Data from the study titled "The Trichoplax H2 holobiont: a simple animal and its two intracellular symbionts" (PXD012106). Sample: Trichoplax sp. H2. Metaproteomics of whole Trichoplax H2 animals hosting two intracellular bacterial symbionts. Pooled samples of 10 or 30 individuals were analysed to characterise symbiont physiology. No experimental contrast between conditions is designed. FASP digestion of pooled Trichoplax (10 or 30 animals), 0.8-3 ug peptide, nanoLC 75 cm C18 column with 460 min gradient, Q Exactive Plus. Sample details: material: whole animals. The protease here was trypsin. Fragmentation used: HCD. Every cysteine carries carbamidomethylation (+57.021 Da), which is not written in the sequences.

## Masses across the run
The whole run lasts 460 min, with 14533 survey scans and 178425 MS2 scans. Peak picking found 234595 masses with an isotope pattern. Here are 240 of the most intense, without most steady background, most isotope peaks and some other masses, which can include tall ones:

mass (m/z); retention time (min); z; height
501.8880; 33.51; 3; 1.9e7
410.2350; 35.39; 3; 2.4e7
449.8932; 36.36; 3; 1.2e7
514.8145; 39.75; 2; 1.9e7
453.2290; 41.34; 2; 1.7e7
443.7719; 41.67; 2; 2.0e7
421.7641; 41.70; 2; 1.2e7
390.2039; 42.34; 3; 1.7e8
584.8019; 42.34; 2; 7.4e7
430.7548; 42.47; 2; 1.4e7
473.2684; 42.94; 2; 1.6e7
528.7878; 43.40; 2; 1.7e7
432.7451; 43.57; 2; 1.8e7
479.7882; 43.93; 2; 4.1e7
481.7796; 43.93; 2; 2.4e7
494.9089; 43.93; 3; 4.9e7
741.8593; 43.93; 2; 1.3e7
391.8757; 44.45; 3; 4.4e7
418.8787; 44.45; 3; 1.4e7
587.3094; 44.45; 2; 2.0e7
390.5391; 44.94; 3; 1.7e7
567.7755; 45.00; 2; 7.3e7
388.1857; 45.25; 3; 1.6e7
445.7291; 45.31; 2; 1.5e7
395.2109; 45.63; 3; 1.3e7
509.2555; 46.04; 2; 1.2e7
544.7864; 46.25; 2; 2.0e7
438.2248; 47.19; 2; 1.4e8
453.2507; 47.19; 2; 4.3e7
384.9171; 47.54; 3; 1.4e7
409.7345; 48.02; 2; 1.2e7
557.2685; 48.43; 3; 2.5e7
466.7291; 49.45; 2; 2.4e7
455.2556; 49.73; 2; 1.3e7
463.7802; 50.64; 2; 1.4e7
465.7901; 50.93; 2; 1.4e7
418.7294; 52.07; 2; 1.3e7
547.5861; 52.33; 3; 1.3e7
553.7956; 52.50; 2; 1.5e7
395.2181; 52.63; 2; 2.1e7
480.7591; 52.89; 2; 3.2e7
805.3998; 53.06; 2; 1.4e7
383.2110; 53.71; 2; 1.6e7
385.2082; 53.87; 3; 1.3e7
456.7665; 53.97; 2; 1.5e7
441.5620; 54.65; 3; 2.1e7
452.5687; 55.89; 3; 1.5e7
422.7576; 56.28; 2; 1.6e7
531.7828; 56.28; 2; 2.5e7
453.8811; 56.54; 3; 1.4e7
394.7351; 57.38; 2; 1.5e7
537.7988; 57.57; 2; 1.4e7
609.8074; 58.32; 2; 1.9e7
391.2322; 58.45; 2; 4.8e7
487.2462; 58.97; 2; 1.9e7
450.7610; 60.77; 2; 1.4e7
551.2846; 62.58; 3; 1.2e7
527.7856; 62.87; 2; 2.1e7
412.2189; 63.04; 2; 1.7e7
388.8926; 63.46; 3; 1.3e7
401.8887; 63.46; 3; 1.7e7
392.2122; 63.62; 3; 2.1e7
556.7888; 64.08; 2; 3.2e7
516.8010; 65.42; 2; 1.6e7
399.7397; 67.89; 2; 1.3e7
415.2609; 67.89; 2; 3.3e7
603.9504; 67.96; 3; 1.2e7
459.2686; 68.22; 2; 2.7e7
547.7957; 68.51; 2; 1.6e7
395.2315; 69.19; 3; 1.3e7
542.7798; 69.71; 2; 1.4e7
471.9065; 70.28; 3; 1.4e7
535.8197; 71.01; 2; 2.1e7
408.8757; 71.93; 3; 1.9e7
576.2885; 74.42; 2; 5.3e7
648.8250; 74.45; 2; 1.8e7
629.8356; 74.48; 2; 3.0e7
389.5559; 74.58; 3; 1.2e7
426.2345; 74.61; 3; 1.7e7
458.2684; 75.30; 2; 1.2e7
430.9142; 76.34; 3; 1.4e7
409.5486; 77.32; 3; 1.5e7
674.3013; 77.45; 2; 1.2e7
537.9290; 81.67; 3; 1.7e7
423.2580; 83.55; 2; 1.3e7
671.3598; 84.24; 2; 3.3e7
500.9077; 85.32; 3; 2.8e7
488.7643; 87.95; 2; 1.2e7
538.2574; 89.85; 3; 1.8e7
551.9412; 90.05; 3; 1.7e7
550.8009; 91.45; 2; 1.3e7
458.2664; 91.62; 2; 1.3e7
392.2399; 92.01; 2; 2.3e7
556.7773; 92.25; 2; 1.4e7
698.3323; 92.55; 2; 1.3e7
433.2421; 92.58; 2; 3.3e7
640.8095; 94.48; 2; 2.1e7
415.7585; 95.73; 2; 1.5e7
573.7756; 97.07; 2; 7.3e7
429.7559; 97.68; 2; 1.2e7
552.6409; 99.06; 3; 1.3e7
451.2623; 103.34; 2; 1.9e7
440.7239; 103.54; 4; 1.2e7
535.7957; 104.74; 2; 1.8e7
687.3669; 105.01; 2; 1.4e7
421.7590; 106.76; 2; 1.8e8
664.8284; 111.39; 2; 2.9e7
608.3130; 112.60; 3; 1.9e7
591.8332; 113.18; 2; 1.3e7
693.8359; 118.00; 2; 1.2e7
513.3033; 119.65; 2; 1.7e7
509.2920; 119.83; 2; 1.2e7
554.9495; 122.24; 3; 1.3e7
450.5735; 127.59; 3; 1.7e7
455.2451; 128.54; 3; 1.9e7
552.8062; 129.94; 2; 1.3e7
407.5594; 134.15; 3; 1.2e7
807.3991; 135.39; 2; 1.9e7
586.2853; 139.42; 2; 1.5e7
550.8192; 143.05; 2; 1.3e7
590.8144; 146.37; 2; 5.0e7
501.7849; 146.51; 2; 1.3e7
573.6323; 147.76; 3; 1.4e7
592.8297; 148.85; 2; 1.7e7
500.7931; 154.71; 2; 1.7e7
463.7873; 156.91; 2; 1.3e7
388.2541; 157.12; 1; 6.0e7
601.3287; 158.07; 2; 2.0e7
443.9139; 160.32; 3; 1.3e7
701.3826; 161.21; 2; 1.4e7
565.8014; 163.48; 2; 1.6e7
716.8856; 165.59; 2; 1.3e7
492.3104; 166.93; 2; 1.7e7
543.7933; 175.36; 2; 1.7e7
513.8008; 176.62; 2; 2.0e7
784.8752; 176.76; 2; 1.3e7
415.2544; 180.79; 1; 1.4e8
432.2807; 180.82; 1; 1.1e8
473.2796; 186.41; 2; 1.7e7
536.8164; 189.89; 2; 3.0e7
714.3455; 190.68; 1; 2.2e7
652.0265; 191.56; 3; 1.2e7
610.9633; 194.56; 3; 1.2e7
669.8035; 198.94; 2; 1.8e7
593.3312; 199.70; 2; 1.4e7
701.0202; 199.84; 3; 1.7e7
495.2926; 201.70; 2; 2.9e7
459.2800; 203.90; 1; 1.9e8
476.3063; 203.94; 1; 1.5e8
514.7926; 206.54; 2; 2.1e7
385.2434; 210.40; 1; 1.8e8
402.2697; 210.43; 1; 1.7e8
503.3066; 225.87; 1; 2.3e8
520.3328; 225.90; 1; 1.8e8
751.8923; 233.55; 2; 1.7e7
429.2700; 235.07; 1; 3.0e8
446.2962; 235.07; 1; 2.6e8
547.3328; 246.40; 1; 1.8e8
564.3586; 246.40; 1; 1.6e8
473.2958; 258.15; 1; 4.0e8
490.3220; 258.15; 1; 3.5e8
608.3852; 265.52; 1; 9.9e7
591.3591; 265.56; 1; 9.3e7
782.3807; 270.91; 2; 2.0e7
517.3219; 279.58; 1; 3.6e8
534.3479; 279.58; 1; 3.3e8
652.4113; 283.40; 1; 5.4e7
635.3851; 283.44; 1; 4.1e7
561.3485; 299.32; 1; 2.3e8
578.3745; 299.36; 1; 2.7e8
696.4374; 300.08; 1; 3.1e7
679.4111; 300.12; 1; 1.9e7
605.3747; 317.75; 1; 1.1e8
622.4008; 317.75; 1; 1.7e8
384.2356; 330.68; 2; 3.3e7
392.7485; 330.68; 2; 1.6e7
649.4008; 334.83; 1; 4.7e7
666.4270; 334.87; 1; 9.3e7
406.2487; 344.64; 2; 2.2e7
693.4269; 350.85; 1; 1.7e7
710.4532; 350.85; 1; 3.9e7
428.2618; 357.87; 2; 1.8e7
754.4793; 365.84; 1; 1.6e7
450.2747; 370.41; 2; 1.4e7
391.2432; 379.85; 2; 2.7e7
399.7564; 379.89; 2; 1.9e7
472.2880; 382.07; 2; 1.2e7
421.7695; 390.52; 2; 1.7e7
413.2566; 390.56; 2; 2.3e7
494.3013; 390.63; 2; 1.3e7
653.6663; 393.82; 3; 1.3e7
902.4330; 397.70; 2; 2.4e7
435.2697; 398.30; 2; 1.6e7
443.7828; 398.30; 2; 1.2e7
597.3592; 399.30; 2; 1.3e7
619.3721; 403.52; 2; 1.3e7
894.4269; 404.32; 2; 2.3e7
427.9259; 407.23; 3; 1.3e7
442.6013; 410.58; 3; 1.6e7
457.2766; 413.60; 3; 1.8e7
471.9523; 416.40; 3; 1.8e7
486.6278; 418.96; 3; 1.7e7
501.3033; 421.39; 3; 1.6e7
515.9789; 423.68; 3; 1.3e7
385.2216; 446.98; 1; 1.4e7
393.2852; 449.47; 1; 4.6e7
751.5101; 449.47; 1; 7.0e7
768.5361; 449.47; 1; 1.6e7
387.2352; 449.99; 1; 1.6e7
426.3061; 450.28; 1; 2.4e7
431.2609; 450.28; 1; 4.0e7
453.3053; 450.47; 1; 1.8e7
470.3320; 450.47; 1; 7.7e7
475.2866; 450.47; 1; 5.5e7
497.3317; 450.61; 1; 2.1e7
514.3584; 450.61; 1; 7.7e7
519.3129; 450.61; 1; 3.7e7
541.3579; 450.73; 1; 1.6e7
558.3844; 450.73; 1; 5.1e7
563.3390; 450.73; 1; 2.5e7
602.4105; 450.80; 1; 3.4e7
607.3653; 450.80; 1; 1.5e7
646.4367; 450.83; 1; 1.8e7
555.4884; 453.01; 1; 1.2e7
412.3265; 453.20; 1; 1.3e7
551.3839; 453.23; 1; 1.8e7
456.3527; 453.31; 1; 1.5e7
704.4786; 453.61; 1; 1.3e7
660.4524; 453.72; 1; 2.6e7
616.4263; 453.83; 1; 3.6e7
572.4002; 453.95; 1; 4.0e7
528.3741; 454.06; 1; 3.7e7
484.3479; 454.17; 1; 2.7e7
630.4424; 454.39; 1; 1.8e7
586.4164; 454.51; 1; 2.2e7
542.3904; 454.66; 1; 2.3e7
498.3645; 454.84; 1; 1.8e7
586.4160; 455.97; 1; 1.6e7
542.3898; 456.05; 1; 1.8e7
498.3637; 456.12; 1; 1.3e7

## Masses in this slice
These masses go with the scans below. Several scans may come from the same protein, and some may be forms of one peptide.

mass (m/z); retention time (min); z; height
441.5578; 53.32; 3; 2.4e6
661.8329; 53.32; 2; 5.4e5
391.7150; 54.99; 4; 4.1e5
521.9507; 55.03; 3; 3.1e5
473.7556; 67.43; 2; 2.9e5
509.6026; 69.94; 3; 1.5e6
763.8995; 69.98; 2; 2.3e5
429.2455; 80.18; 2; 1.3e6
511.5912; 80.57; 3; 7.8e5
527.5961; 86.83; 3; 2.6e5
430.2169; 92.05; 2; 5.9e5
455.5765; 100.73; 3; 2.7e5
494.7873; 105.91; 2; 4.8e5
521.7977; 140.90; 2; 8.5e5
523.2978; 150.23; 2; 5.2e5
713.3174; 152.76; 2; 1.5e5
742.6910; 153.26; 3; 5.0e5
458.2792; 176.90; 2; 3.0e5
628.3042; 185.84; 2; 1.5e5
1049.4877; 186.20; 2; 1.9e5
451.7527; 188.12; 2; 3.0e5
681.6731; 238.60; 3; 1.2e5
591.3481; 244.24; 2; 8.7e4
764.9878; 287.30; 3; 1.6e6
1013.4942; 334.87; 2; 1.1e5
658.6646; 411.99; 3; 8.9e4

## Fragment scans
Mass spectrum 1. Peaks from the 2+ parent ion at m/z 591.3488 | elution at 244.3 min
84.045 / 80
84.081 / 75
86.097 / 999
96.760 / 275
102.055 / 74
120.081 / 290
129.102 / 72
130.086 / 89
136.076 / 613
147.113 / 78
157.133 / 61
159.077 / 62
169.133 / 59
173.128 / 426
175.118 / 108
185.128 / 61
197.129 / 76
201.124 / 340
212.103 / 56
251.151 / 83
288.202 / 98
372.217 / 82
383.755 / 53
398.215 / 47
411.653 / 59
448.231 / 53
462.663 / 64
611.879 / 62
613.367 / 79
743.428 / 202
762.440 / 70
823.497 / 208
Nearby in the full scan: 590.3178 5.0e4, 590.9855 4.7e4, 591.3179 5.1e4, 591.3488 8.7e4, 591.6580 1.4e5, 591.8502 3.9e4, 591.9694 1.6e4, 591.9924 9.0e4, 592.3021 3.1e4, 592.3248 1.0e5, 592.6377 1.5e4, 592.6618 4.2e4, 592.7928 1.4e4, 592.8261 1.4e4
Assigned peaks: 175.118 (y1 +R), 288.202 (y2 +I), 613.367 (y5 +PID), 823.497 (y7 +PI), 201.124 (b2 +SL), 173.128 (a2), 157.133 (int(LA-CO)), 159.077 (int(AS)), 185.128 (int(LA)), 86.097 (L/I immonium)
Best candidate: SLASPIPIDIR
Confidence: 99%

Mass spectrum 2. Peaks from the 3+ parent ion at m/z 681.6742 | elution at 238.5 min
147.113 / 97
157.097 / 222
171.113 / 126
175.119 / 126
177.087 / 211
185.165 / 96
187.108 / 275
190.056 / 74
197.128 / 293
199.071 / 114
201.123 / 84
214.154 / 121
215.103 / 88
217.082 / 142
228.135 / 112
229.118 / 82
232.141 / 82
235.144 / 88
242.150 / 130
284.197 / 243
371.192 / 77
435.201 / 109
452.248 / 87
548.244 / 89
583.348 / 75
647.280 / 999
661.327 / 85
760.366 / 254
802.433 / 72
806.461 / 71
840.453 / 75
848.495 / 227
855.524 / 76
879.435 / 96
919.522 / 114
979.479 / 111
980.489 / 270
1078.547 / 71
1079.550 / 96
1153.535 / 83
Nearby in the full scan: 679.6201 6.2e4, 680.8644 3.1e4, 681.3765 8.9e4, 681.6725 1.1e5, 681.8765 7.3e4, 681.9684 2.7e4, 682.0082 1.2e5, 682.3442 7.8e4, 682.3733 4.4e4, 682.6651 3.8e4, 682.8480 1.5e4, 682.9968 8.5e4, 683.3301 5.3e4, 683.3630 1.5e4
Assigned peaks: 147.113 (y1 +K), 435.201 (y3 +CQ), 647.280 (y5 +PD), 760.366 (y6 +I), 242.150 (b2 +QI), 371.192 (b3 +E), 583.348 (b5 +VL), 840.453 (b7 +QE), 452.248 (b4-H2O), 1153.535 (b10-NH3), 214.154 (a2)
Best candidate: QIEVLQESENIIPDCQK
Confidence: 99%

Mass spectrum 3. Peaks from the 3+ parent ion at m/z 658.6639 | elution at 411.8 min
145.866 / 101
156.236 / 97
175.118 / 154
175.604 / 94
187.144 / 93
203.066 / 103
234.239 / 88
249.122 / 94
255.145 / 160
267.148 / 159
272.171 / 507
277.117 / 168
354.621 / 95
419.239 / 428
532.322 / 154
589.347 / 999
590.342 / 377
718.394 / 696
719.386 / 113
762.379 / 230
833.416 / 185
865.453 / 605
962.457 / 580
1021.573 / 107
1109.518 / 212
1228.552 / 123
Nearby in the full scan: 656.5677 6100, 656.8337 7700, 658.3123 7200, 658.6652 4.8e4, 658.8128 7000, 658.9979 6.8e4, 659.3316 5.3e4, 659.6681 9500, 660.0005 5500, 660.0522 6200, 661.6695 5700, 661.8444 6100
Assigned peaks: 175.118 (y1 +R), 272.171 (y2 +P), 419.239 (y3 +F), 532.322 (y4 +L), 589.347 (y5 +G), 718.394 (y6 +E), 865.453 (y7 +F), 762.379 (b6), 833.416 (b7 +A), 962.457 (b8 +E), 1109.518 (b9 +F), 255.145 (y2-NH3), 249.122 (int(EF-CO)), 277.117 (int(EF))
Best candidate: FRDETLAEFFEGLFPR
Confidence: 99%

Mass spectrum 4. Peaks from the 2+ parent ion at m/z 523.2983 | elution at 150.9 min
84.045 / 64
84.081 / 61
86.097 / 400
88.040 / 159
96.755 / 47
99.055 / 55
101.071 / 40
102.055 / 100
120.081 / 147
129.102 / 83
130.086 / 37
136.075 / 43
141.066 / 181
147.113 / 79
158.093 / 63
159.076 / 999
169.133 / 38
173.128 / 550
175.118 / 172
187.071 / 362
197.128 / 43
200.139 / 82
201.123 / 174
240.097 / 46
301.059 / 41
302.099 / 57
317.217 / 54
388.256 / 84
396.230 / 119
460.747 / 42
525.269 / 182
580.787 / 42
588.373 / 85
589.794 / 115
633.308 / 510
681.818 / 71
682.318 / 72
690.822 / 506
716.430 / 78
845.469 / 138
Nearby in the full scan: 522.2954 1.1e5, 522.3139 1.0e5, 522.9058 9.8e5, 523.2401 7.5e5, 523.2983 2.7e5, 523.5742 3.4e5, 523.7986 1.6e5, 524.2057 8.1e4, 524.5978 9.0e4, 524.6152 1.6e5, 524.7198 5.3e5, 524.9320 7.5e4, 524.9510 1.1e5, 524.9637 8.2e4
Assigned peaks: 147.113 (y1 +K), 317.217 (y3 +GL), 388.256 (y4 +A), 588.373 (y6 +SI), 716.430 (y7 +Q), 845.469 (y8 +E), 201.123 (b2 +SL), 129.102 (y1-H2O), 130.086 (y1-NH3), 173.128 (a2), 84.045 (E-H2O immonium), 84.081 (K-NH3 immonium), 86.097 (L/I immonium), 101.071 (Q immonium), 102.055 (E immonium)
Best candidate: SLEQSIAGLK
Confidence: 99%

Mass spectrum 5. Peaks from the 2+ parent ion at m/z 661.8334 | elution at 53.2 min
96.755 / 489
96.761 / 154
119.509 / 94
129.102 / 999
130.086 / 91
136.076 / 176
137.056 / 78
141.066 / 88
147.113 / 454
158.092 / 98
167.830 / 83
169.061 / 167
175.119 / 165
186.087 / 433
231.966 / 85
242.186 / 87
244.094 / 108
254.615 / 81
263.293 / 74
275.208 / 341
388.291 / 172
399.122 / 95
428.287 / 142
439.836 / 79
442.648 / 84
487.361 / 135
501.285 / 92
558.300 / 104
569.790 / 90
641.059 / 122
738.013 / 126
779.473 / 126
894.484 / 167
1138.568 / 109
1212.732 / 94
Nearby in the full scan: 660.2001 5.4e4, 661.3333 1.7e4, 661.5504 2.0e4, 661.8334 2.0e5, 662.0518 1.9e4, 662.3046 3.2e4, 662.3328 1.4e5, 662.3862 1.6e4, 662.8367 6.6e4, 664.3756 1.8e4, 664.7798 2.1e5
Assigned peaks: 147.113 (y1 +K), 275.208 (y2 +K), 388.291 (y3 +I), 487.361 (y4 +V), 779.473 (y6 +EY), 894.484 (y7 +D), 186.087 (b2 +AN), 129.102 (y1-H2O), 130.086 (y1-NH3), 169.061 (b2-NH3), 158.092 (a2), 136.076 (Y immonium)
Best candidate: ANNEDEYVIKK
Confidence: 99%

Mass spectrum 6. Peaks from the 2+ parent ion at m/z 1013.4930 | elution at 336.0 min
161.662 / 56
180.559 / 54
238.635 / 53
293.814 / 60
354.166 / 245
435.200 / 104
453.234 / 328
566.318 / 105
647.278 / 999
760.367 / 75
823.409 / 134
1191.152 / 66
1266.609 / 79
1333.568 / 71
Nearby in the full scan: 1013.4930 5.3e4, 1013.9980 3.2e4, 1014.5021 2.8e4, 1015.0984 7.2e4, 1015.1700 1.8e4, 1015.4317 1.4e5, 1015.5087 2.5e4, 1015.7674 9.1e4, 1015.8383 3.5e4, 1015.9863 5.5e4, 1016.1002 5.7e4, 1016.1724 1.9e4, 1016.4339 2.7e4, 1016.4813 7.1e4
Compared with scan 2, the neutral mass is about 17.03 Da lighter. The peaks in common include that scan's y3, y5 and y6. Shifted by that mass: that scan's b3 to 354.166, b5 to 566.318, b7 to 823.409.
Assigned peaks: 435.200 (y3 +CQK), 647.278 (y5 +PD), 760.367 (y6 +I), 354.166 (b3 +[-17.0265]-QIE), 453.234 (b4 +V), 566.318 (b5 +L), 823.409 (b7 +QE), 1266.609 (b11)
Best candidate: [-17.0265]-QIEVLQESENIIPDCQK
Confidence: 90%

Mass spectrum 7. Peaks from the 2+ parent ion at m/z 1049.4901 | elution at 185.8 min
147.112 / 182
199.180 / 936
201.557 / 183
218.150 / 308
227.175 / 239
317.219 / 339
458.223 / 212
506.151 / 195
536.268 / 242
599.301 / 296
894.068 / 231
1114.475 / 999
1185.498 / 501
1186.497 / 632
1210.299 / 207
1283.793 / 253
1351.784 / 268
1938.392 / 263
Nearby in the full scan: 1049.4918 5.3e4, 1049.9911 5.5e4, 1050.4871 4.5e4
Assigned peaks: 147.112 (y1 +K), 218.150 (y2 +A), 317.219 (y3 +V), 1114.475 (y9), 1185.498 (y10 +A), 227.175 (b2 +LL), 599.301 (b5 +ENE), 199.180 (a2), 506.151 (int(SCEE)), 1186.497 (y10 isotope)
Best candidate: LLENESNLASCEEYEVAK
Confidence: 90%

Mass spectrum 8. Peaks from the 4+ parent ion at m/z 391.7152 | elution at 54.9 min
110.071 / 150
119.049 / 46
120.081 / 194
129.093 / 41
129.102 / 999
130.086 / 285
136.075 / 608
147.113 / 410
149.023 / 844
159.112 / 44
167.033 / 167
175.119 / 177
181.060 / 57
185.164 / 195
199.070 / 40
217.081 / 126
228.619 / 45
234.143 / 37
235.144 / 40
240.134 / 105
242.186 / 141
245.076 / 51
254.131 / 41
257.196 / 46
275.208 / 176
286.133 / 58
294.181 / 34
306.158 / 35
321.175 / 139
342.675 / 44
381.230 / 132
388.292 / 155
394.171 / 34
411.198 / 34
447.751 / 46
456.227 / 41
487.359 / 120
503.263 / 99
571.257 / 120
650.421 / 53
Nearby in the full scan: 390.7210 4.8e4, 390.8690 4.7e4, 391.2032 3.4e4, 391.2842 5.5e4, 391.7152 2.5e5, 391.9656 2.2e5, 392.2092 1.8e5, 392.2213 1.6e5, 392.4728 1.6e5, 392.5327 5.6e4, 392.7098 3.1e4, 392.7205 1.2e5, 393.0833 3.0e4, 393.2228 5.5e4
Compared with scan 5, this peptide measures about 241.18 Da heavier. Shared peaks include scan 5's y1, y2, y3 and y4.
Assigned peaks: 147.113 (y1 +K), 275.208 (y2 +K), 388.292 (y3 +I), 487.359 (y4 +V), 650.421 (y5 +Y), 447.751 (y7 2+ +DE), 242.186 (b2 +LK), 129.102 (y1-H2O), 130.086 (y1-NH3), 257.196 (y2-H2O), 381.230 (y6-H2O 2+), 503.263 (y8-H2O 2+), 136.075 (Y immonium)
Best candidate: LKANNEDEYVIKK
Confidence: 99%

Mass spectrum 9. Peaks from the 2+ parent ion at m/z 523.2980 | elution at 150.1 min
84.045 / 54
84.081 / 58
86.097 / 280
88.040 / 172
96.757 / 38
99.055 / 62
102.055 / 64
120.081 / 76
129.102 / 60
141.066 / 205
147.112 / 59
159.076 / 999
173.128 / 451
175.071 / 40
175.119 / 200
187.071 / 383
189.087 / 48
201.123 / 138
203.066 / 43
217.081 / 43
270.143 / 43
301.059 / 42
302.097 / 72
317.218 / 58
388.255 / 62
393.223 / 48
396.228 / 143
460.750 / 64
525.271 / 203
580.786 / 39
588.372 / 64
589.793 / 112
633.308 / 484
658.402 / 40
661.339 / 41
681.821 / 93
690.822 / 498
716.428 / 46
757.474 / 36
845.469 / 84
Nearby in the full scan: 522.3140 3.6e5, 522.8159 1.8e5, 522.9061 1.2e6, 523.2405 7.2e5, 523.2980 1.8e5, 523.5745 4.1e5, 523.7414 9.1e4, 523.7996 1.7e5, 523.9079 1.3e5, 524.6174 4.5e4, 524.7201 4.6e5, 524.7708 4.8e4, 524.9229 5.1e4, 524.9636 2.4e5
Same precursor as scan 4. The peaks in common include that scan's b2, y1, y3, y4, y6, y7 and y8.
Assigned peaks: 147.112 (y1 +K), 317.218 (y3 +GL), 388.255 (y4 +A), 588.372 (y6 +SI), 716.428 (y7 +Q), 845.469 (y8 +E), 201.123 (b2 +SL), 129.102 (y1-H2O), 173.128 (a2), 84.045 (E-H2O immonium), 84.081 (K-NH3 immonium), 86.097 (L/I immonium), 102.055 (E immonium)
Best candidate: SLEQSIAGLK
Confidence: 99%

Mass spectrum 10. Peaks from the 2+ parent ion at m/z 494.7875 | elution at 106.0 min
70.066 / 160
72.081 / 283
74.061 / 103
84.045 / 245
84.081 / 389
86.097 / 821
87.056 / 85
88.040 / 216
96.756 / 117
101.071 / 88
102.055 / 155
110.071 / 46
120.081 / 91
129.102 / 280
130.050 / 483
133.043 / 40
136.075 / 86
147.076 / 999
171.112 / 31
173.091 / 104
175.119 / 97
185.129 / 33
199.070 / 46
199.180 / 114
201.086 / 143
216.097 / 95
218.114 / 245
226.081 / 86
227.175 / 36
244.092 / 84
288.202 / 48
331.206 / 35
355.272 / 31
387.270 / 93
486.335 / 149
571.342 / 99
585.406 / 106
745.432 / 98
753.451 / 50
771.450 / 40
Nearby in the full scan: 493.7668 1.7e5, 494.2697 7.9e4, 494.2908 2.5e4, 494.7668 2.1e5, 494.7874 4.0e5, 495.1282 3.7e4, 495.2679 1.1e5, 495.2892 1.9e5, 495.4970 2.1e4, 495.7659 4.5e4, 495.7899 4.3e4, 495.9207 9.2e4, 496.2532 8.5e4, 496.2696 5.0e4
Assigned peaks: 147.076 (y1 +Q), 218.114 (y2 +A), 355.272 (b3 +KLL), 571.342 (b5 +SE), 771.450 (b7 +VT), 130.050 (y1-NH3), 201.086 (y2-NH3), 753.451 (b7-H2O), 173.091 (int(TA)), 199.180 (int(LL-CO)), 227.175 (int(LL)), 72.081 (V immonium), 74.061 (T immonium), 84.045 (E-H2O immonium), 84.081 (K-NH3 immonium), 86.097 (L/I immonium), 101.071 (Q immonium), 102.055 (E immonium)
Best candidate: KLLSEVTAQ
Confidence: 98%

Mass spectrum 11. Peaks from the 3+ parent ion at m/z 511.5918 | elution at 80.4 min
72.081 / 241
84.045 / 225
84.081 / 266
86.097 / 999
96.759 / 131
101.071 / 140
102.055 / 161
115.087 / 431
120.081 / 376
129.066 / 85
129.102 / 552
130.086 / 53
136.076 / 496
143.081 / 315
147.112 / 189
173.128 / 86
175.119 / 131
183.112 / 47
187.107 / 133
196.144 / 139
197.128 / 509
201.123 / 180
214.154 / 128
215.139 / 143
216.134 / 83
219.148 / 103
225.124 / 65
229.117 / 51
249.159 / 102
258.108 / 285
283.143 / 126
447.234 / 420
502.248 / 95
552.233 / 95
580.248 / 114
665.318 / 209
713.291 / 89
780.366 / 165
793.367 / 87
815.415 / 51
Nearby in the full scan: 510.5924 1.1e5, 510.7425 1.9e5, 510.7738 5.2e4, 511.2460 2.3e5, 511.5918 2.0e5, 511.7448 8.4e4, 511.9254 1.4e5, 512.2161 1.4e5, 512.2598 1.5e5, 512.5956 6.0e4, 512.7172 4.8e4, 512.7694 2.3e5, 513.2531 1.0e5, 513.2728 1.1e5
Assigned peaks: 147.112 (y1 +K), 665.318 (y6), 129.102 (y1-H2O), 130.086 (y1-NH3), 216.134 (y2-H2O), 225.124 (b2-H2O), 102.055 (a1), 215.139 (a2), 84.045 (E-H2O immonium), 84.081 (K-NH3 immonium), 86.097 (L/I immonium)
Best candidate: EIESKPSPTSWGSK
Confidence: 60%
Other candidates: other, probability 40%

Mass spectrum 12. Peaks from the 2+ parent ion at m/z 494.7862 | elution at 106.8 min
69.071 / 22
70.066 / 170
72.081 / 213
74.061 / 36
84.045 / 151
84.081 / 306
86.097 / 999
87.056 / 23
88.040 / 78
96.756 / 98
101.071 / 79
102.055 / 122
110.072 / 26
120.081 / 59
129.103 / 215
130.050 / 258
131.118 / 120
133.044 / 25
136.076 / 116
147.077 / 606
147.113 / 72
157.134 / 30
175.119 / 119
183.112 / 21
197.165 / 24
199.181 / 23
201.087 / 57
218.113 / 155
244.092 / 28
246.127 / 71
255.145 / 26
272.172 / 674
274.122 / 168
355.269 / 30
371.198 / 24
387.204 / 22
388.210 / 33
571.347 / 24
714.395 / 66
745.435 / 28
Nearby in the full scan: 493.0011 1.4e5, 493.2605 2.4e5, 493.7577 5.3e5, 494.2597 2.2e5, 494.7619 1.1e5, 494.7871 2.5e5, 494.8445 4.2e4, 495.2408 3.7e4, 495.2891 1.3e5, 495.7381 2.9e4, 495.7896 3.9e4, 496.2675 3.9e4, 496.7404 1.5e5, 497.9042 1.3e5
Same precursor as scan 10. Shared peaks include that scan's b3, b5, y1 and y2.
Assigned peaks: 147.077 (y1 +Q), 218.113 (y2 +A), 355.269 (b3 +KLL), 571.347 (b5 +SE), 130.050 (y1-NH3), 201.087 (y2-NH3), 72.081 (V immonium), 74.061 (T immonium), 84.045 (E-H2O immonium), 84.081 (K-NH3 immonium), 86.097 (L/I immonium), 101.071 (Q immonium), 102.055 (E immonium)
Best candidate: KLLSEVTAQ
Confidence: 99%

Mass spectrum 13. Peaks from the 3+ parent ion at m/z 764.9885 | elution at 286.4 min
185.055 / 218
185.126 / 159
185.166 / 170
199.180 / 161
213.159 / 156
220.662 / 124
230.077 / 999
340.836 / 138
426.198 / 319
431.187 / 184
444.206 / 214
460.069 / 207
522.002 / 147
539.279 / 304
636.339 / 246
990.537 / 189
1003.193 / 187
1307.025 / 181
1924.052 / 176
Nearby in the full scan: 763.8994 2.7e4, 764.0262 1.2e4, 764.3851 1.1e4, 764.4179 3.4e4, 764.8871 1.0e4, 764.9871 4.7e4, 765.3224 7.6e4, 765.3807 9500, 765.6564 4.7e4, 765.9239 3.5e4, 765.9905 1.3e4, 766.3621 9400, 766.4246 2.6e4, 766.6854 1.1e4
Assigned peaks: no ion series assigned
Best candidate: no reliable match

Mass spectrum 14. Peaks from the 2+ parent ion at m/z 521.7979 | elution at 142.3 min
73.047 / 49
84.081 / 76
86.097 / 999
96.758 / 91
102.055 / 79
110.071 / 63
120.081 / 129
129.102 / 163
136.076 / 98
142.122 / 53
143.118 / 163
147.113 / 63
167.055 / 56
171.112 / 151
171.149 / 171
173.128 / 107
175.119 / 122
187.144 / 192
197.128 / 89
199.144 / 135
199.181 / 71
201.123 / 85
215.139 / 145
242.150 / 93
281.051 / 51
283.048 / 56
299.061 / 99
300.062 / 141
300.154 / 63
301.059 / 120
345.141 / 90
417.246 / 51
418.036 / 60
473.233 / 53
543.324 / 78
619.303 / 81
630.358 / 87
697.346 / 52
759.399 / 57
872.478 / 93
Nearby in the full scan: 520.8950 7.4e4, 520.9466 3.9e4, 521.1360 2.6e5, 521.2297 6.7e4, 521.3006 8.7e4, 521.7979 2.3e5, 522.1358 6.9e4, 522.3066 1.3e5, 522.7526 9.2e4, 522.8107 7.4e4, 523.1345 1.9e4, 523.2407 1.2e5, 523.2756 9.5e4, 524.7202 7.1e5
Assigned peaks: 175.119 (y1 +R), 543.324 (y5), 630.358 (y6 +S), 872.478 (y8 +EL), 171.112 (b2 +LG), 300.154 (b3 +E), 143.118 (a2), 86.097 (L/I immonium), 102.055 (E immonium)
Best candidate: LGELSPTGIR
Confidence: 99%

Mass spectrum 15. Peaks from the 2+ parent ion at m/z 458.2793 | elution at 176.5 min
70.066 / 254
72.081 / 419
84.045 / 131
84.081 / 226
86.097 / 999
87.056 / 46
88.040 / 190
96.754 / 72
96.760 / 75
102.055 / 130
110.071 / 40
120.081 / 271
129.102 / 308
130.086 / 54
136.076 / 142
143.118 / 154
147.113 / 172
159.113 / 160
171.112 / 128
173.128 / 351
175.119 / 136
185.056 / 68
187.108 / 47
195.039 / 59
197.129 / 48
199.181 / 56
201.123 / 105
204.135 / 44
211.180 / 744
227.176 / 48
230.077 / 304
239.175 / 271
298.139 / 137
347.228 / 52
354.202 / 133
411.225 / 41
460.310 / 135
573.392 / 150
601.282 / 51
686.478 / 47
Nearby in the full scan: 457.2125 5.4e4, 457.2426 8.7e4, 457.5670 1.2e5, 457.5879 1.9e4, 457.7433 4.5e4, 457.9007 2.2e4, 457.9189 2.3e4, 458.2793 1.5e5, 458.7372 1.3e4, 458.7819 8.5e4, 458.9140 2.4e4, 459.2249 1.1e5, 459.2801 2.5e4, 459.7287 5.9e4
Assigned peaks: 147.113 (y1 +K), 347.228 (y3 +TV), 460.310 (y4 +L), 573.392 (y5 +L), 686.478 (y6 +I), 230.077 (b2 +DN), 129.102 (y1-H2O), 130.086 (y1-NH3), 88.040 (a1), 72.081 (V immonium), 84.081 (K-NH3 immonium), 86.097 (L/I immonium), 87.056 (N immonium)
Best candidate: DNILLTVK
Confidence: 99%

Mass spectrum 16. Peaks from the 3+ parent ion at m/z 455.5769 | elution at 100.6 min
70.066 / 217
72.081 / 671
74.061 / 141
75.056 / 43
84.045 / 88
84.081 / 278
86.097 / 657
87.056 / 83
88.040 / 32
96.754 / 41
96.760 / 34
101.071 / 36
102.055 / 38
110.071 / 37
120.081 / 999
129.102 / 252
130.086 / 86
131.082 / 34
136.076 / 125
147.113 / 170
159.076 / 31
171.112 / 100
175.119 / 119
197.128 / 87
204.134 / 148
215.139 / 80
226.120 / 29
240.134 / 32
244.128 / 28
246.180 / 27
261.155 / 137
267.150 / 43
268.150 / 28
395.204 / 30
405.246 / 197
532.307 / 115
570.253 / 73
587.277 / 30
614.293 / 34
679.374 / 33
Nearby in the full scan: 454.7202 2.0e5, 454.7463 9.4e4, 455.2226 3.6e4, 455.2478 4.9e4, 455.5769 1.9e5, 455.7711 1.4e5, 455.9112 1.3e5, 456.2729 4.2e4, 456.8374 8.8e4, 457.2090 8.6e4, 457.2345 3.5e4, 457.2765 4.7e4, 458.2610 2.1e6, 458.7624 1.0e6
Assigned peaks: 147.113 (y1 +K), 74.061 (y1 2+), 261.155 (y2 +N), 131.082 (y2 2+), 532.307 (y5 +SAL), 679.374 (y6 +F), 587.277 (b5), 129.102 (y1-H2O), 130.086 (y1-NH3), 244.128 (y2-NH3), 240.134 (b2-NH3), 120.081 (b2-H2O 2+), 570.253 (b5-NH3), 159.076 (int(SA)), 72.081 (V immonium), 84.045 (E-H2O immonium), 84.081 (K-NH3 immonium), 86.097 (L/I immonium), 87.056 (N immonium), 101.071 (Q immonium), 102.055 (E immonium)
Best candidate: KQSENVFSALNK
Confidence: 90%

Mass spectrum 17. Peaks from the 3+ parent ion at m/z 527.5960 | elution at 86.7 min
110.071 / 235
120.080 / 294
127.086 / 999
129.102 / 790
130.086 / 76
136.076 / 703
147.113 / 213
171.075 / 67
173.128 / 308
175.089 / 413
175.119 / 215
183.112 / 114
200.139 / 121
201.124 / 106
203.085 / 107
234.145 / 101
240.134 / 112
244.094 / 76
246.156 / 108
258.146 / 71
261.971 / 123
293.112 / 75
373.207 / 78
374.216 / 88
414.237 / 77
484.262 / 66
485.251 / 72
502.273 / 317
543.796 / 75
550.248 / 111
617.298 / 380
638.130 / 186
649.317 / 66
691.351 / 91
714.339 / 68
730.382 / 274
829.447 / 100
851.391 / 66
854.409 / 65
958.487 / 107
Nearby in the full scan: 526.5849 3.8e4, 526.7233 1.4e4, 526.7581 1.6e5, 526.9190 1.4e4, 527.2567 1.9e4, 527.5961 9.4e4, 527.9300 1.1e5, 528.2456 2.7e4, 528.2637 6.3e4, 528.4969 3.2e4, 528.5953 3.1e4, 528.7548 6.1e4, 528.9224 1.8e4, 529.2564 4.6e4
Assigned peaks: 175.119 (y1 +R), 246.156 (y2 +A), 374.216 (y3 +Q), 502.273 (y4 +Q), 617.298 (y5 +D), 730.382 (y6 +I), 829.447 (y7 +V), 958.487 (y8 +E), 543.796 (y9 2+ +K), 203.085 (b2 +AM), 851.391 (b7), 484.262 (y4-H2O), 485.251 (y4-NH3), 175.089 (a2), 550.248 (int(YEKE)), 136.076 (Y immonium)
Best candidate: AMYEKEVIDQQAR
Confidence: 99%

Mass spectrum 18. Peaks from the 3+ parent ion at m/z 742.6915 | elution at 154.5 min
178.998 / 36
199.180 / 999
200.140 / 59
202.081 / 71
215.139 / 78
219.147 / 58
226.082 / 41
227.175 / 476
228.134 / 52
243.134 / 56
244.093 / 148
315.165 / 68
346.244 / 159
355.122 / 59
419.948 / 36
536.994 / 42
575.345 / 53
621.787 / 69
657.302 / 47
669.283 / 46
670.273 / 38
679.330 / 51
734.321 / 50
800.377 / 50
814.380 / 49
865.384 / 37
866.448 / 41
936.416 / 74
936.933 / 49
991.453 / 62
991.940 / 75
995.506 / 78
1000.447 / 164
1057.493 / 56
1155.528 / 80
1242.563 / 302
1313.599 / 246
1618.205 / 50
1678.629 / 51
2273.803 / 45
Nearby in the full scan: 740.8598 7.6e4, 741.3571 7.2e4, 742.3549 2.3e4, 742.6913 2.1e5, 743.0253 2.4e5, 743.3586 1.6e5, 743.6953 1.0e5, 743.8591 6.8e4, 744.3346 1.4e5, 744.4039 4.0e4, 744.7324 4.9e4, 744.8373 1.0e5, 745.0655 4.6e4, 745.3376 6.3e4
Compared with scan 7, the neutral mass is about 128.09 Da heavier. Shared peaks include that scan's b2. Moved by the same mass: that scan's y2 to 346.244 (y3 here), y9 to 1242.563 (y10 here), y10 to 1313.599 (y11 here).
Assigned peaks: 346.244 (y3 +AKK), 866.448 (y7), 995.506 (y8 +E), 1155.528 (y9 +C), 1242.563 (y10 +S), 621.787 (y10 2+), 1313.599 (y11 +A), 657.302 (y11 2+), 814.380 (y14 2+ +SNL), 1000.447 (y17 2+ +ENE), 227.175 (b2 +LL), 800.377 (b7), 991.453 (y17-H2O 2+), 991.940 (y17-NH3 2+), 199.180 (a2), 200.140 (int(AK)), 202.081 (int(SN)), 215.139 (int(LE-CO)), 226.082 (int(EN-H2O)), 228.134 (int(NL)), 243.134 (int(LE)), 244.093 (int(EN)), 315.165 (int(SNL))
Best candidate: LLENESNLASCEEYEVAKK
Confidence: 99%

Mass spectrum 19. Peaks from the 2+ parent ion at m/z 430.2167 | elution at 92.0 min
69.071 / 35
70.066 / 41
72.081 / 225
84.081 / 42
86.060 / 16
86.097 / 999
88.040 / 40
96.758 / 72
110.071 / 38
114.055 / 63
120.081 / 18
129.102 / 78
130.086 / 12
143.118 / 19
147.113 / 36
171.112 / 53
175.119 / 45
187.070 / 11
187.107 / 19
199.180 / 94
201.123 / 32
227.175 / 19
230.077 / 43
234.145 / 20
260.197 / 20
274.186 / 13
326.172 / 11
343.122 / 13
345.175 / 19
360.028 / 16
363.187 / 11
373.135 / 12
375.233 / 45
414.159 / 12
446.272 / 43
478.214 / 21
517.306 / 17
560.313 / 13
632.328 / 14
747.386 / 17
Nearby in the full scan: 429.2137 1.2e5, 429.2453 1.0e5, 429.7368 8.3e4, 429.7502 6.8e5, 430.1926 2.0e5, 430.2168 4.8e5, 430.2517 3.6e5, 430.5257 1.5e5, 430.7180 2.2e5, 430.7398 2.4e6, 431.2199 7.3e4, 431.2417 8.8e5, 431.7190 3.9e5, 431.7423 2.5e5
Assigned peaks: 175.119 (y1 +R), 375.233 (y3 +SL), 446.272 (y4 +A), 517.306 (y5 +A), 114.055 (b1 +[+42.0106]-A), 343.122 (b3 +DN), 414.159 (b4 +A), 86.060 (a1), 201.123 (int(SL)), 230.077 (int(DN)), 86.097 (L/I immonium), 88.040 (D immonium)
Best candidate: [+42.0106]-ADNAASLR
Confidence: 99%

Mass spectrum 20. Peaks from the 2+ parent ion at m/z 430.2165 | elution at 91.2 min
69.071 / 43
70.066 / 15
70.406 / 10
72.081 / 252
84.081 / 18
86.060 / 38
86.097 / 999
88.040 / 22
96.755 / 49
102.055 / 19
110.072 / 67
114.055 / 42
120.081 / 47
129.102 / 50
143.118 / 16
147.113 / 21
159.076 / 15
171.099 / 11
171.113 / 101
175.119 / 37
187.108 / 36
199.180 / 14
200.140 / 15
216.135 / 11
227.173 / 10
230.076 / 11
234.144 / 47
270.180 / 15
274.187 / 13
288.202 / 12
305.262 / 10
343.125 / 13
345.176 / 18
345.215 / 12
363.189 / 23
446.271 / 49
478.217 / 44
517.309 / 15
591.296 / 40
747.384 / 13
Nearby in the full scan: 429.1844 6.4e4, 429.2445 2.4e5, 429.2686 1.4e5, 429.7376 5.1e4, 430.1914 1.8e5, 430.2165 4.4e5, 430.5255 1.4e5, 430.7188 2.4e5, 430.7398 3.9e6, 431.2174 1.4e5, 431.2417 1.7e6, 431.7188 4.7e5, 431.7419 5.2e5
Same precursor as scan 19. Recurring here: scan 19's b1, b3, y1, y4 and y5.
Assigned peaks: 175.119 (y1 +R), 288.202 (y2 +L), 446.271 (y4 +AS), 517.309 (y5 +A), 114.055 (b1 +[+42.0106]-A), 343.125 (b3 +DN), 86.060 (a1), 159.076 (int(AS)), 230.076 (int(DN)), 86.097 (L/I immonium), 88.040 (D immonium)
Best candidate: [+42.0106]-ADNAASLR
Confidence: 98%
Likely interfering peptide: IGVLDESK, charge 2, m/z 430.74; its peaks: 147.113 (y1), 171.113 (b2), 234.144 (y2), 270.180 (b3), 363.189 (y3), 478.217 (y4), 591.296 (y5), 747.384 (y7)

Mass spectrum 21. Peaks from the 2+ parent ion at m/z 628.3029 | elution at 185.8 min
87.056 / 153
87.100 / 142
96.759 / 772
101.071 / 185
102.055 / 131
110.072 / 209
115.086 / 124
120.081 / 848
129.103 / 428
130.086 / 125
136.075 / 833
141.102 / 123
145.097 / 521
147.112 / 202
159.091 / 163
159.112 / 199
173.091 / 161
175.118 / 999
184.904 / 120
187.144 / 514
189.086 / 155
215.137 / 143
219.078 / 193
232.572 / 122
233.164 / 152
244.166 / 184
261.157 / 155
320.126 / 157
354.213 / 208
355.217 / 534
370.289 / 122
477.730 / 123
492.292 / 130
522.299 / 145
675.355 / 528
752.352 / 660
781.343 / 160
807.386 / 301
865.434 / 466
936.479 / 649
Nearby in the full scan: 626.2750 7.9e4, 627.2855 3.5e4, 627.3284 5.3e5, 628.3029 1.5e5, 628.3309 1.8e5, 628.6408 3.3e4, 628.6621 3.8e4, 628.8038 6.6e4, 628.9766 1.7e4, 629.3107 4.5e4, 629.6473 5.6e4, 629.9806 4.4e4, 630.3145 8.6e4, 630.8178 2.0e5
Assigned peaks: 175.118 (y1 +R), 522.299 (y4 +SLF), 752.352 (y6 +DD), 865.434 (y7 +L), 936.479 (y8 +A), 173.091 (b2 +TA), 320.126 (b3 +M[+15.9949]), 145.097 (a2), 120.081 (F immonium)
Best candidate: TAM[+15.9949]ALDDSLFR
Confidence: 99%

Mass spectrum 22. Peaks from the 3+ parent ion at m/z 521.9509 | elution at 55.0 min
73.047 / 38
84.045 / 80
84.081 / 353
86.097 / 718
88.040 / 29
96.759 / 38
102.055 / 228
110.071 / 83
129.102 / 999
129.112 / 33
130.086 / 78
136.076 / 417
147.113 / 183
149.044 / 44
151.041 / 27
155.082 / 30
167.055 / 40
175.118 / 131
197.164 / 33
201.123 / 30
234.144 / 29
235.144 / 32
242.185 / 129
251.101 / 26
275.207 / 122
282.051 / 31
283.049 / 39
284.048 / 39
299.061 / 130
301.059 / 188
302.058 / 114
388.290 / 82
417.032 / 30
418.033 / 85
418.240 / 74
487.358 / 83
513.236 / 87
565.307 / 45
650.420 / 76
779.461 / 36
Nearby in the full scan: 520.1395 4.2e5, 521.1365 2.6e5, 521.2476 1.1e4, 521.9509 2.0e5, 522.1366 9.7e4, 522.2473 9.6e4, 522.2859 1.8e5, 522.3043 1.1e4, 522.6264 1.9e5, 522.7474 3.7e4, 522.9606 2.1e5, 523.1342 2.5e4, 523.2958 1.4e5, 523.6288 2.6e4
The same neutral mass as scan 8, in a different charge state and at about the same time. Shared peaks include that scan's b2, y1, y2, y3, y4 and y5.
Assigned peaks: 147.113 (y1 +K), 275.207 (y2 +K), 388.290 (y3 +I), 487.358 (y4 +V), 650.420 (y5 +Y), 779.461 (y6 +E), 242.185 (b2 +LK), 129.102 (y1-H2O), 130.086 (y1-NH3), 84.045 (E-H2O immonium), 84.081 (K-NH3 immonium), 86.097 (L/I immonium), 88.040 (D immonium), 102.055 (E immonium), 136.076 (Y immonium)
Best candidate: LKANNEDEYVIKK
Confidence: 99%

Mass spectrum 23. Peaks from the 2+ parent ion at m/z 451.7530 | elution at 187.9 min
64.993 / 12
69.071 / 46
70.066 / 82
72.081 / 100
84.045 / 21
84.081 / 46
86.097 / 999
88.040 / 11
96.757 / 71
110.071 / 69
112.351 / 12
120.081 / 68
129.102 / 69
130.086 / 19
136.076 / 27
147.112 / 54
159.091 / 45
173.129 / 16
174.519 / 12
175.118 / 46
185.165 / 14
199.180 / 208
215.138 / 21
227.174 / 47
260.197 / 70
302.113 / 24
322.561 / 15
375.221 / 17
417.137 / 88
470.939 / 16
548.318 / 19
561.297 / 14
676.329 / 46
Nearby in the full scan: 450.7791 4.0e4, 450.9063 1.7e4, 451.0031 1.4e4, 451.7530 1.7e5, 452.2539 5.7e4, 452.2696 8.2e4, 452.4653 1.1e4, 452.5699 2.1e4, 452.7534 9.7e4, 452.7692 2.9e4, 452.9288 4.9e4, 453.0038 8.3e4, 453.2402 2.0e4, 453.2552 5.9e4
Assigned peaks: 147.112 (y1 +K), 260.197 (y2 +L), 375.221 (y3 +D), 561.297 (y4 +W), 676.329 (y5 +D), 227.174 (b2 +II), 129.102 (y1-H2O), 130.086 (y1-NH3), 199.180 (a2), 302.113 (int(DW)), 417.137 (int(DWD)), 84.081 (K-NH3 immonium), 86.097 (L/I immonium), 88.040 (D immonium), 159.091 (W immonium)
Best candidate: IIDWDLK
Confidence: 85%
Other candidates: other, probability 15%

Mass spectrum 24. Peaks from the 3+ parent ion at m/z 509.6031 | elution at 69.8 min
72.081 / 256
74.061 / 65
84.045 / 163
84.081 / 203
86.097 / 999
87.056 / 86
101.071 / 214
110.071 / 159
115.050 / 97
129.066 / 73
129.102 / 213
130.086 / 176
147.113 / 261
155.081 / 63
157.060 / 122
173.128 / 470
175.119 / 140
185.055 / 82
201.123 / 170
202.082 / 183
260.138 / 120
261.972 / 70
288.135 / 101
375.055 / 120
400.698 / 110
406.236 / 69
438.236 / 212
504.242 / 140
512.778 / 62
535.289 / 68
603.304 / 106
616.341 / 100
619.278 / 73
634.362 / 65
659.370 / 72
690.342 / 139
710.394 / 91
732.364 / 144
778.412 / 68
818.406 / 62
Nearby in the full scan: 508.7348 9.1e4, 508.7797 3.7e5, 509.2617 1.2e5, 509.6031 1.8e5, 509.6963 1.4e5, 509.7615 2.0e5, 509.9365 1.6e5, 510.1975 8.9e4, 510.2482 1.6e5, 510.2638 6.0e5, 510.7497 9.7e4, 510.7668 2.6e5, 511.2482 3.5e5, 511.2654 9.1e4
Assigned peaks: 147.113 (y1 +K), 74.061 (y1 2+), 710.394 (y6), 512.778 (y9 2+ +NSI), 202.082 (b2 +SN), 129.102 (y1-H2O), 130.086 (y1-NH3), 185.055 (b2-NH3), 84.045 (Q-NH3 immonium), 84.081 (K-NH3 immonium), 86.097 (L/I immonium), 87.056 (N immonium), 101.071 (Q immonium), 110.071 (H immonium)
Best candidate: SNTSLNSIHQNAIK
Confidence: 90%

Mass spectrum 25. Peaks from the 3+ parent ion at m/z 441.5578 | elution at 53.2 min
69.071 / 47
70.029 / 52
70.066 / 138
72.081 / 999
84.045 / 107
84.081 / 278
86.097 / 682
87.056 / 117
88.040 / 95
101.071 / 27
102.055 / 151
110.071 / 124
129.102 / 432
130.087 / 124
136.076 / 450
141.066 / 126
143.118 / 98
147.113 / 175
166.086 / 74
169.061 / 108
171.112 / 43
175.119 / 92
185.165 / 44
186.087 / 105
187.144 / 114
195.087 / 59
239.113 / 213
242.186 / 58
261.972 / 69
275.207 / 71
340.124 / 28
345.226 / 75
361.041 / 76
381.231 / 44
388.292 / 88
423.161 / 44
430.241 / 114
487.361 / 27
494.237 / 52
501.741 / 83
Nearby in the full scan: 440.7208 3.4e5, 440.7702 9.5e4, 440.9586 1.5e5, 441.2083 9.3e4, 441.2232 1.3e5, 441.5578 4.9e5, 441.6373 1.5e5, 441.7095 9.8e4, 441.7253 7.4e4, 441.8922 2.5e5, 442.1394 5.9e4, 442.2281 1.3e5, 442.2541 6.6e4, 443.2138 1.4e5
Same neutral mass as scan 5, in a different charge state and at about the same time. Shared peaks include that scan's b2, y1, y2, y3 and y4.
Assigned peaks: 147.113 (y1 +K), 275.207 (y2 +K), 388.292 (y3 +I), 487.361 (y4 +V), 186.087 (b2 +AN), 129.102 (y1-H2O), 130.087 (y1-NH3), 381.231 (y6-H2O 2+), 169.061 (b2-NH3), 242.186 (int(IK)), 72.081 (V immonium), 84.045 (E-H2O immonium), 84.081 (K-NH3 immonium), 86.097 (L/I immonium), 87.056 (N immonium), 88.040 (D immonium), 102.055 (E immonium), 136.076 (Y immonium)
Best candidate: ANNEDEYVIKK
Confidence: 99%

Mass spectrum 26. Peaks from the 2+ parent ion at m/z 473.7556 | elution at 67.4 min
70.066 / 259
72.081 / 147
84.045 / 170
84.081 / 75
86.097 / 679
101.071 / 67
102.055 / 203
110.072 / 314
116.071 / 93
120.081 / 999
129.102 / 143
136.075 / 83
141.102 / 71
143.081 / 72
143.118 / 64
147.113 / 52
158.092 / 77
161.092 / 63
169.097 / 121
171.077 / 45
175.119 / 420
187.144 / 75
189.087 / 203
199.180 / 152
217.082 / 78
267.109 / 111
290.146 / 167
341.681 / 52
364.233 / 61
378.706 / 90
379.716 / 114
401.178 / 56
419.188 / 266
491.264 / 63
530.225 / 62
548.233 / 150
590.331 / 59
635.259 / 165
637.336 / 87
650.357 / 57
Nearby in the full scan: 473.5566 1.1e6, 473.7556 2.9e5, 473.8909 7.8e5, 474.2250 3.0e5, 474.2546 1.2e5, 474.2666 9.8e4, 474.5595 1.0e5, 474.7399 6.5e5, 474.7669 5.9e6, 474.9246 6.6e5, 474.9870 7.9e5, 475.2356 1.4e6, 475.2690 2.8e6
Assigned peaks: 147.113 (y1 +K), 491.264 (y4 +IAC), 590.331 (y5 +V), 379.716 (y7 2+ +PA), 189.087 (b2 +ST), 129.102 (y1-H2O), 171.077 (b2-H2O), 161.092 (a2), 70.066 (P immonium), 72.081 (V immonium), 84.081 (K-NH3 immonium), 86.097 (L/I immonium)
Best candidate: STPAVIACK
Confidence: 99%

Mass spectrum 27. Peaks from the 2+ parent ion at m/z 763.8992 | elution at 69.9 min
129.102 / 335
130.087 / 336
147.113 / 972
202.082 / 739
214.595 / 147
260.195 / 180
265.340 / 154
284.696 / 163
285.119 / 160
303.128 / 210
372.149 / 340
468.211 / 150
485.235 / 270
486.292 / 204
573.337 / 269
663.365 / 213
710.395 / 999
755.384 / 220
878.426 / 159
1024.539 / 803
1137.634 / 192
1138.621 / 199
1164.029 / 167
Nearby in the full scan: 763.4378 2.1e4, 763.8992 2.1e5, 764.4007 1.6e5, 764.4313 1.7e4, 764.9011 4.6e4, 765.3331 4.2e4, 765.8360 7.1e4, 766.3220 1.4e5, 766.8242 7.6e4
Same neutral mass as scan 24, at another charge and at about the same time. Recurring here: scan 24's b2, y1 and y6.
Assigned peaks: 147.113 (y1 +K), 260.195 (y2 +I), 573.337 (y5 +QNA), 710.395 (y6 +H), 1024.539 (y9 +NSI), 1137.634 (y10 +L), 663.365 (y12 2+ +TS), 202.082 (b2 +SN), 303.128 (b3 +T), 129.102 (y1-H2O), 130.087 (y1-NH3), 285.119 (b3-H2O), 372.149 (b4-H2O), 485.235 (b5-H2O), 755.384 (p-NH3 2+)
Best candidate: SNTSLNSIHQNAIK
Confidence: 99%

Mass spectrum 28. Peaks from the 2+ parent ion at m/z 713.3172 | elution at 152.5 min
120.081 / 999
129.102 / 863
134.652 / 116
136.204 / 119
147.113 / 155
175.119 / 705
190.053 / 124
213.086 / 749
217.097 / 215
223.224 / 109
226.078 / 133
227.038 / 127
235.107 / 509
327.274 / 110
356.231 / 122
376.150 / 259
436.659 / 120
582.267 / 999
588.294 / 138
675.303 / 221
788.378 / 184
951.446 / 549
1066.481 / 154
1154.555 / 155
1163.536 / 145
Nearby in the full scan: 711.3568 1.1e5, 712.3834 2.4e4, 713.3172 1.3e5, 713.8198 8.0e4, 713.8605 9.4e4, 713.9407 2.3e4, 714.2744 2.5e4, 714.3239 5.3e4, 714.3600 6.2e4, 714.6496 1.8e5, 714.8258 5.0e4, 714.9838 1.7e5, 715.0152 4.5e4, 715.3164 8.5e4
Assigned peaks: 175.119 (y1 +R), 675.303 (y5), 788.378 (y6 +L), 951.446 (y7 +Y), 1066.481 (y8 +D), 1163.536 (y9 +P), 582.267 (y9 2+), 235.107 (a2), 213.086 (int(DP)), 376.150 (int(PDY)), 120.081 (F immonium)
Best candidate: FDPDYLQNEER
Confidence: 99%

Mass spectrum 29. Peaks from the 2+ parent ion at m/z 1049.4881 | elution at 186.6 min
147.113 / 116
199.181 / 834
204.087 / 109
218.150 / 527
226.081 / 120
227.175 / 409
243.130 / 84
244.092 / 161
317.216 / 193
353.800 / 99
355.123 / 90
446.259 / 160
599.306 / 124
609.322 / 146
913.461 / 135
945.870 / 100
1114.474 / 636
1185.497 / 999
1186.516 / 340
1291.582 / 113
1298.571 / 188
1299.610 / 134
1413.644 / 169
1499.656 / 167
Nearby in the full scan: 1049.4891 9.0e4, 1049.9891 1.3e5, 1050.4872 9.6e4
The same precursor as scan 7. The peaks in common include scan 7's b2, b5, y1, y2, y3, y9 and y10.
Assigned peaks: 147.113 (y1 +K), 218.150 (y2 +A), 317.216 (y3 +V), 446.259 (y4 +E), 609.322 (y5 +Y), 1114.474 (y9), 1185.497 (y10 +A), 1298.571 (y11 +L), 1499.656 (y13 +SN), 227.175 (b2 +LL), 599.306 (b5 +ENE), 913.461 (b8 +SNL), 199.181 (a2), 226.081 (int(EN-H2O)), 244.092 (int(EN))
Best candidate: LLENESNLASCEEYEVAK
Confidence: 99%

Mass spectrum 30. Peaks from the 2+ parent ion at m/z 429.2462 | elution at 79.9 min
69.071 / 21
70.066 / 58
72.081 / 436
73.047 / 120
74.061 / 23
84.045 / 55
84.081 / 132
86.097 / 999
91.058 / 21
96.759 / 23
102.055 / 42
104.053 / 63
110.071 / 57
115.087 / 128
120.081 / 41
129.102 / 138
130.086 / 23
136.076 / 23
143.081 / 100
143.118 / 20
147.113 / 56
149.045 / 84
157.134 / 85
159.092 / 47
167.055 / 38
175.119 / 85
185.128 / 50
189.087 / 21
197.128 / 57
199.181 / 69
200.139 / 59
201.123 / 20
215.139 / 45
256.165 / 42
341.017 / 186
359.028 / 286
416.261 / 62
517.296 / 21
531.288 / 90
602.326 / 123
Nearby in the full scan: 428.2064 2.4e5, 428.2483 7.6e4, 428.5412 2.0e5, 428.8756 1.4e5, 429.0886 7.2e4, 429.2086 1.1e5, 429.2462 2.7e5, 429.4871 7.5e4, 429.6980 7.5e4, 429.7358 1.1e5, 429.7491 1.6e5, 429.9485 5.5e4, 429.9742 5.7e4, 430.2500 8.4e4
Assigned peaks: 175.119 (y1 +R), 416.261 (y3 +LQ), 531.288 (y4 +D), 602.326 (y5 +A), 143.081 (b2 +AA), 256.165 (b3 +I), 115.087 (a2), 157.134 (int(AI-CO)), 185.128 (int(AI)), 84.045 (Q-NH3 immonium), 86.097 (L/I immonium)
Best candidate: AAIADLQR
Confidence: 99%

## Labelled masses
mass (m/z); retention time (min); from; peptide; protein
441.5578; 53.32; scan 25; ANNEDEYVIKK; Tubulin-specific chaperone A (B3RS94)
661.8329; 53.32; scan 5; ANNEDEYVIKK; Tubulin-specific chaperone A (B3RS94)
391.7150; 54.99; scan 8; LKANNEDEYVIKK; Tubulin-specific chaperone A (B3RS94)
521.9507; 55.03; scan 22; LKANNEDEYVIKK; Tubulin-specific chaperone A (B3RS94)
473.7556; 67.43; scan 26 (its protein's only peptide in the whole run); STPAVIACK; Heat shock 70 kDa protein 14 (B3SC45) (rests on one peptide)
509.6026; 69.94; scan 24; SNTSLNSIHQNAIK; Actin-related protein 2/3 complex subunit (B3S988)
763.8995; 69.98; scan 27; SNTSLNSIHQNAIK; Actin-related protein 2/3 complex subunit (B3S988)
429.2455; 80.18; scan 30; AAIADLQR; Tubulin-specific chaperone A (B3RS94)
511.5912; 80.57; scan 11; EIESKPSPTSWGSK (uncertain); Actin-related protein 2/3 complex subunit (B3S988), if the peptide is right
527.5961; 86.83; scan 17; AMYEKEVIDQQAR; Tubulin-specific chaperone A (B3RS94)
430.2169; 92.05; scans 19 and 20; [+42.0106]-ADNAASLR; Tubulin-specific chaperone A (B3RS94)
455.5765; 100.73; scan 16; KQSENVFSALNK; Actin-related protein 2/3 complex subunit (B3S988)
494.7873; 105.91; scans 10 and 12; KLLSEVTAQ; Tubulin-specific chaperone A (B3RS94)
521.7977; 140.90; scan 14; LGELSPTGIR; MI domain-containing protein (B3RS05)
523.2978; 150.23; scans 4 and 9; SLEQSIAGLK; Actin-related protein 2/3 complex subunit (B3S988)
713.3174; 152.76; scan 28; FDPDYLQNEER; MI domain-containing protein (B3RS05)
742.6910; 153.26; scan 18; LLENESNLASCEEYEVAKK; Tubulin-specific chaperone A (B3RS94)
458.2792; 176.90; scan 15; DNILLTVK; Actin-related protein 2/3 complex subunit (B3S988)
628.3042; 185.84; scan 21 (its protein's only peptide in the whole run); TAM[+15.9949]ALDDSLFR; RRM domain-containing protein (B3S7G2) (rests on one peptide)
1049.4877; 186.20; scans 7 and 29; LLENESNLASCEEYEVAK; Tubulin-specific chaperone A (B3RS94)
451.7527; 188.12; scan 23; IIDWDLK; Actin-related protein 2/3 complex subunit (B3S988)
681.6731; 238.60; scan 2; QIEVLQESENIIPDCQK; Tubulin-specific chaperone A (B3RS94)
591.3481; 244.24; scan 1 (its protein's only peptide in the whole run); SLASPIPIDIR; Acyl-coenzyme A thioesterase 8 (B3RVE5) (rests on one peptide)
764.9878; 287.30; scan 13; unknown; -
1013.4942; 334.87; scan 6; [-17.0265]-QIEVLQESENIIPDCQK; Tubulin-specific chaperone A (B3RS94)
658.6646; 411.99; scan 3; FRDETLAEFFEGLFPR; MI domain-containing protein (B3RS05)

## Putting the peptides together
- Scans 2, 5, 6, 7, 8, 10, 12, 17, 18, 19, 20, 22, 25, 29 and 30: 9 peptides of Tubulin-specific chaperone A (TRIADDRAFT_54517, B3RS94, Trichoplax adhaerens). These scans cover residues 2-9, 26-38, 42-71 and 75-109 of its 109 residues.
- Scans 3, 14 and 28: 3 peptides of MI domain-containing protein (TRIADDRAFT_23262, B3RS05, Trichoplax adhaerens). These scans cover residues 182-191, 265-275 and 475-490 of its 590 residues.
- Scans 4, 9, 15, 16, 23, 24 and 27: 5 peptides of Actin-related protein 2/3 complex subunit (TRIADDRAFT_60814, B3S988, Trichoplax adhaerens). These scans cover residues 236-243, 292-303, 318-331 and 355-371 of its 373 residues. Scan 11 may belong here too.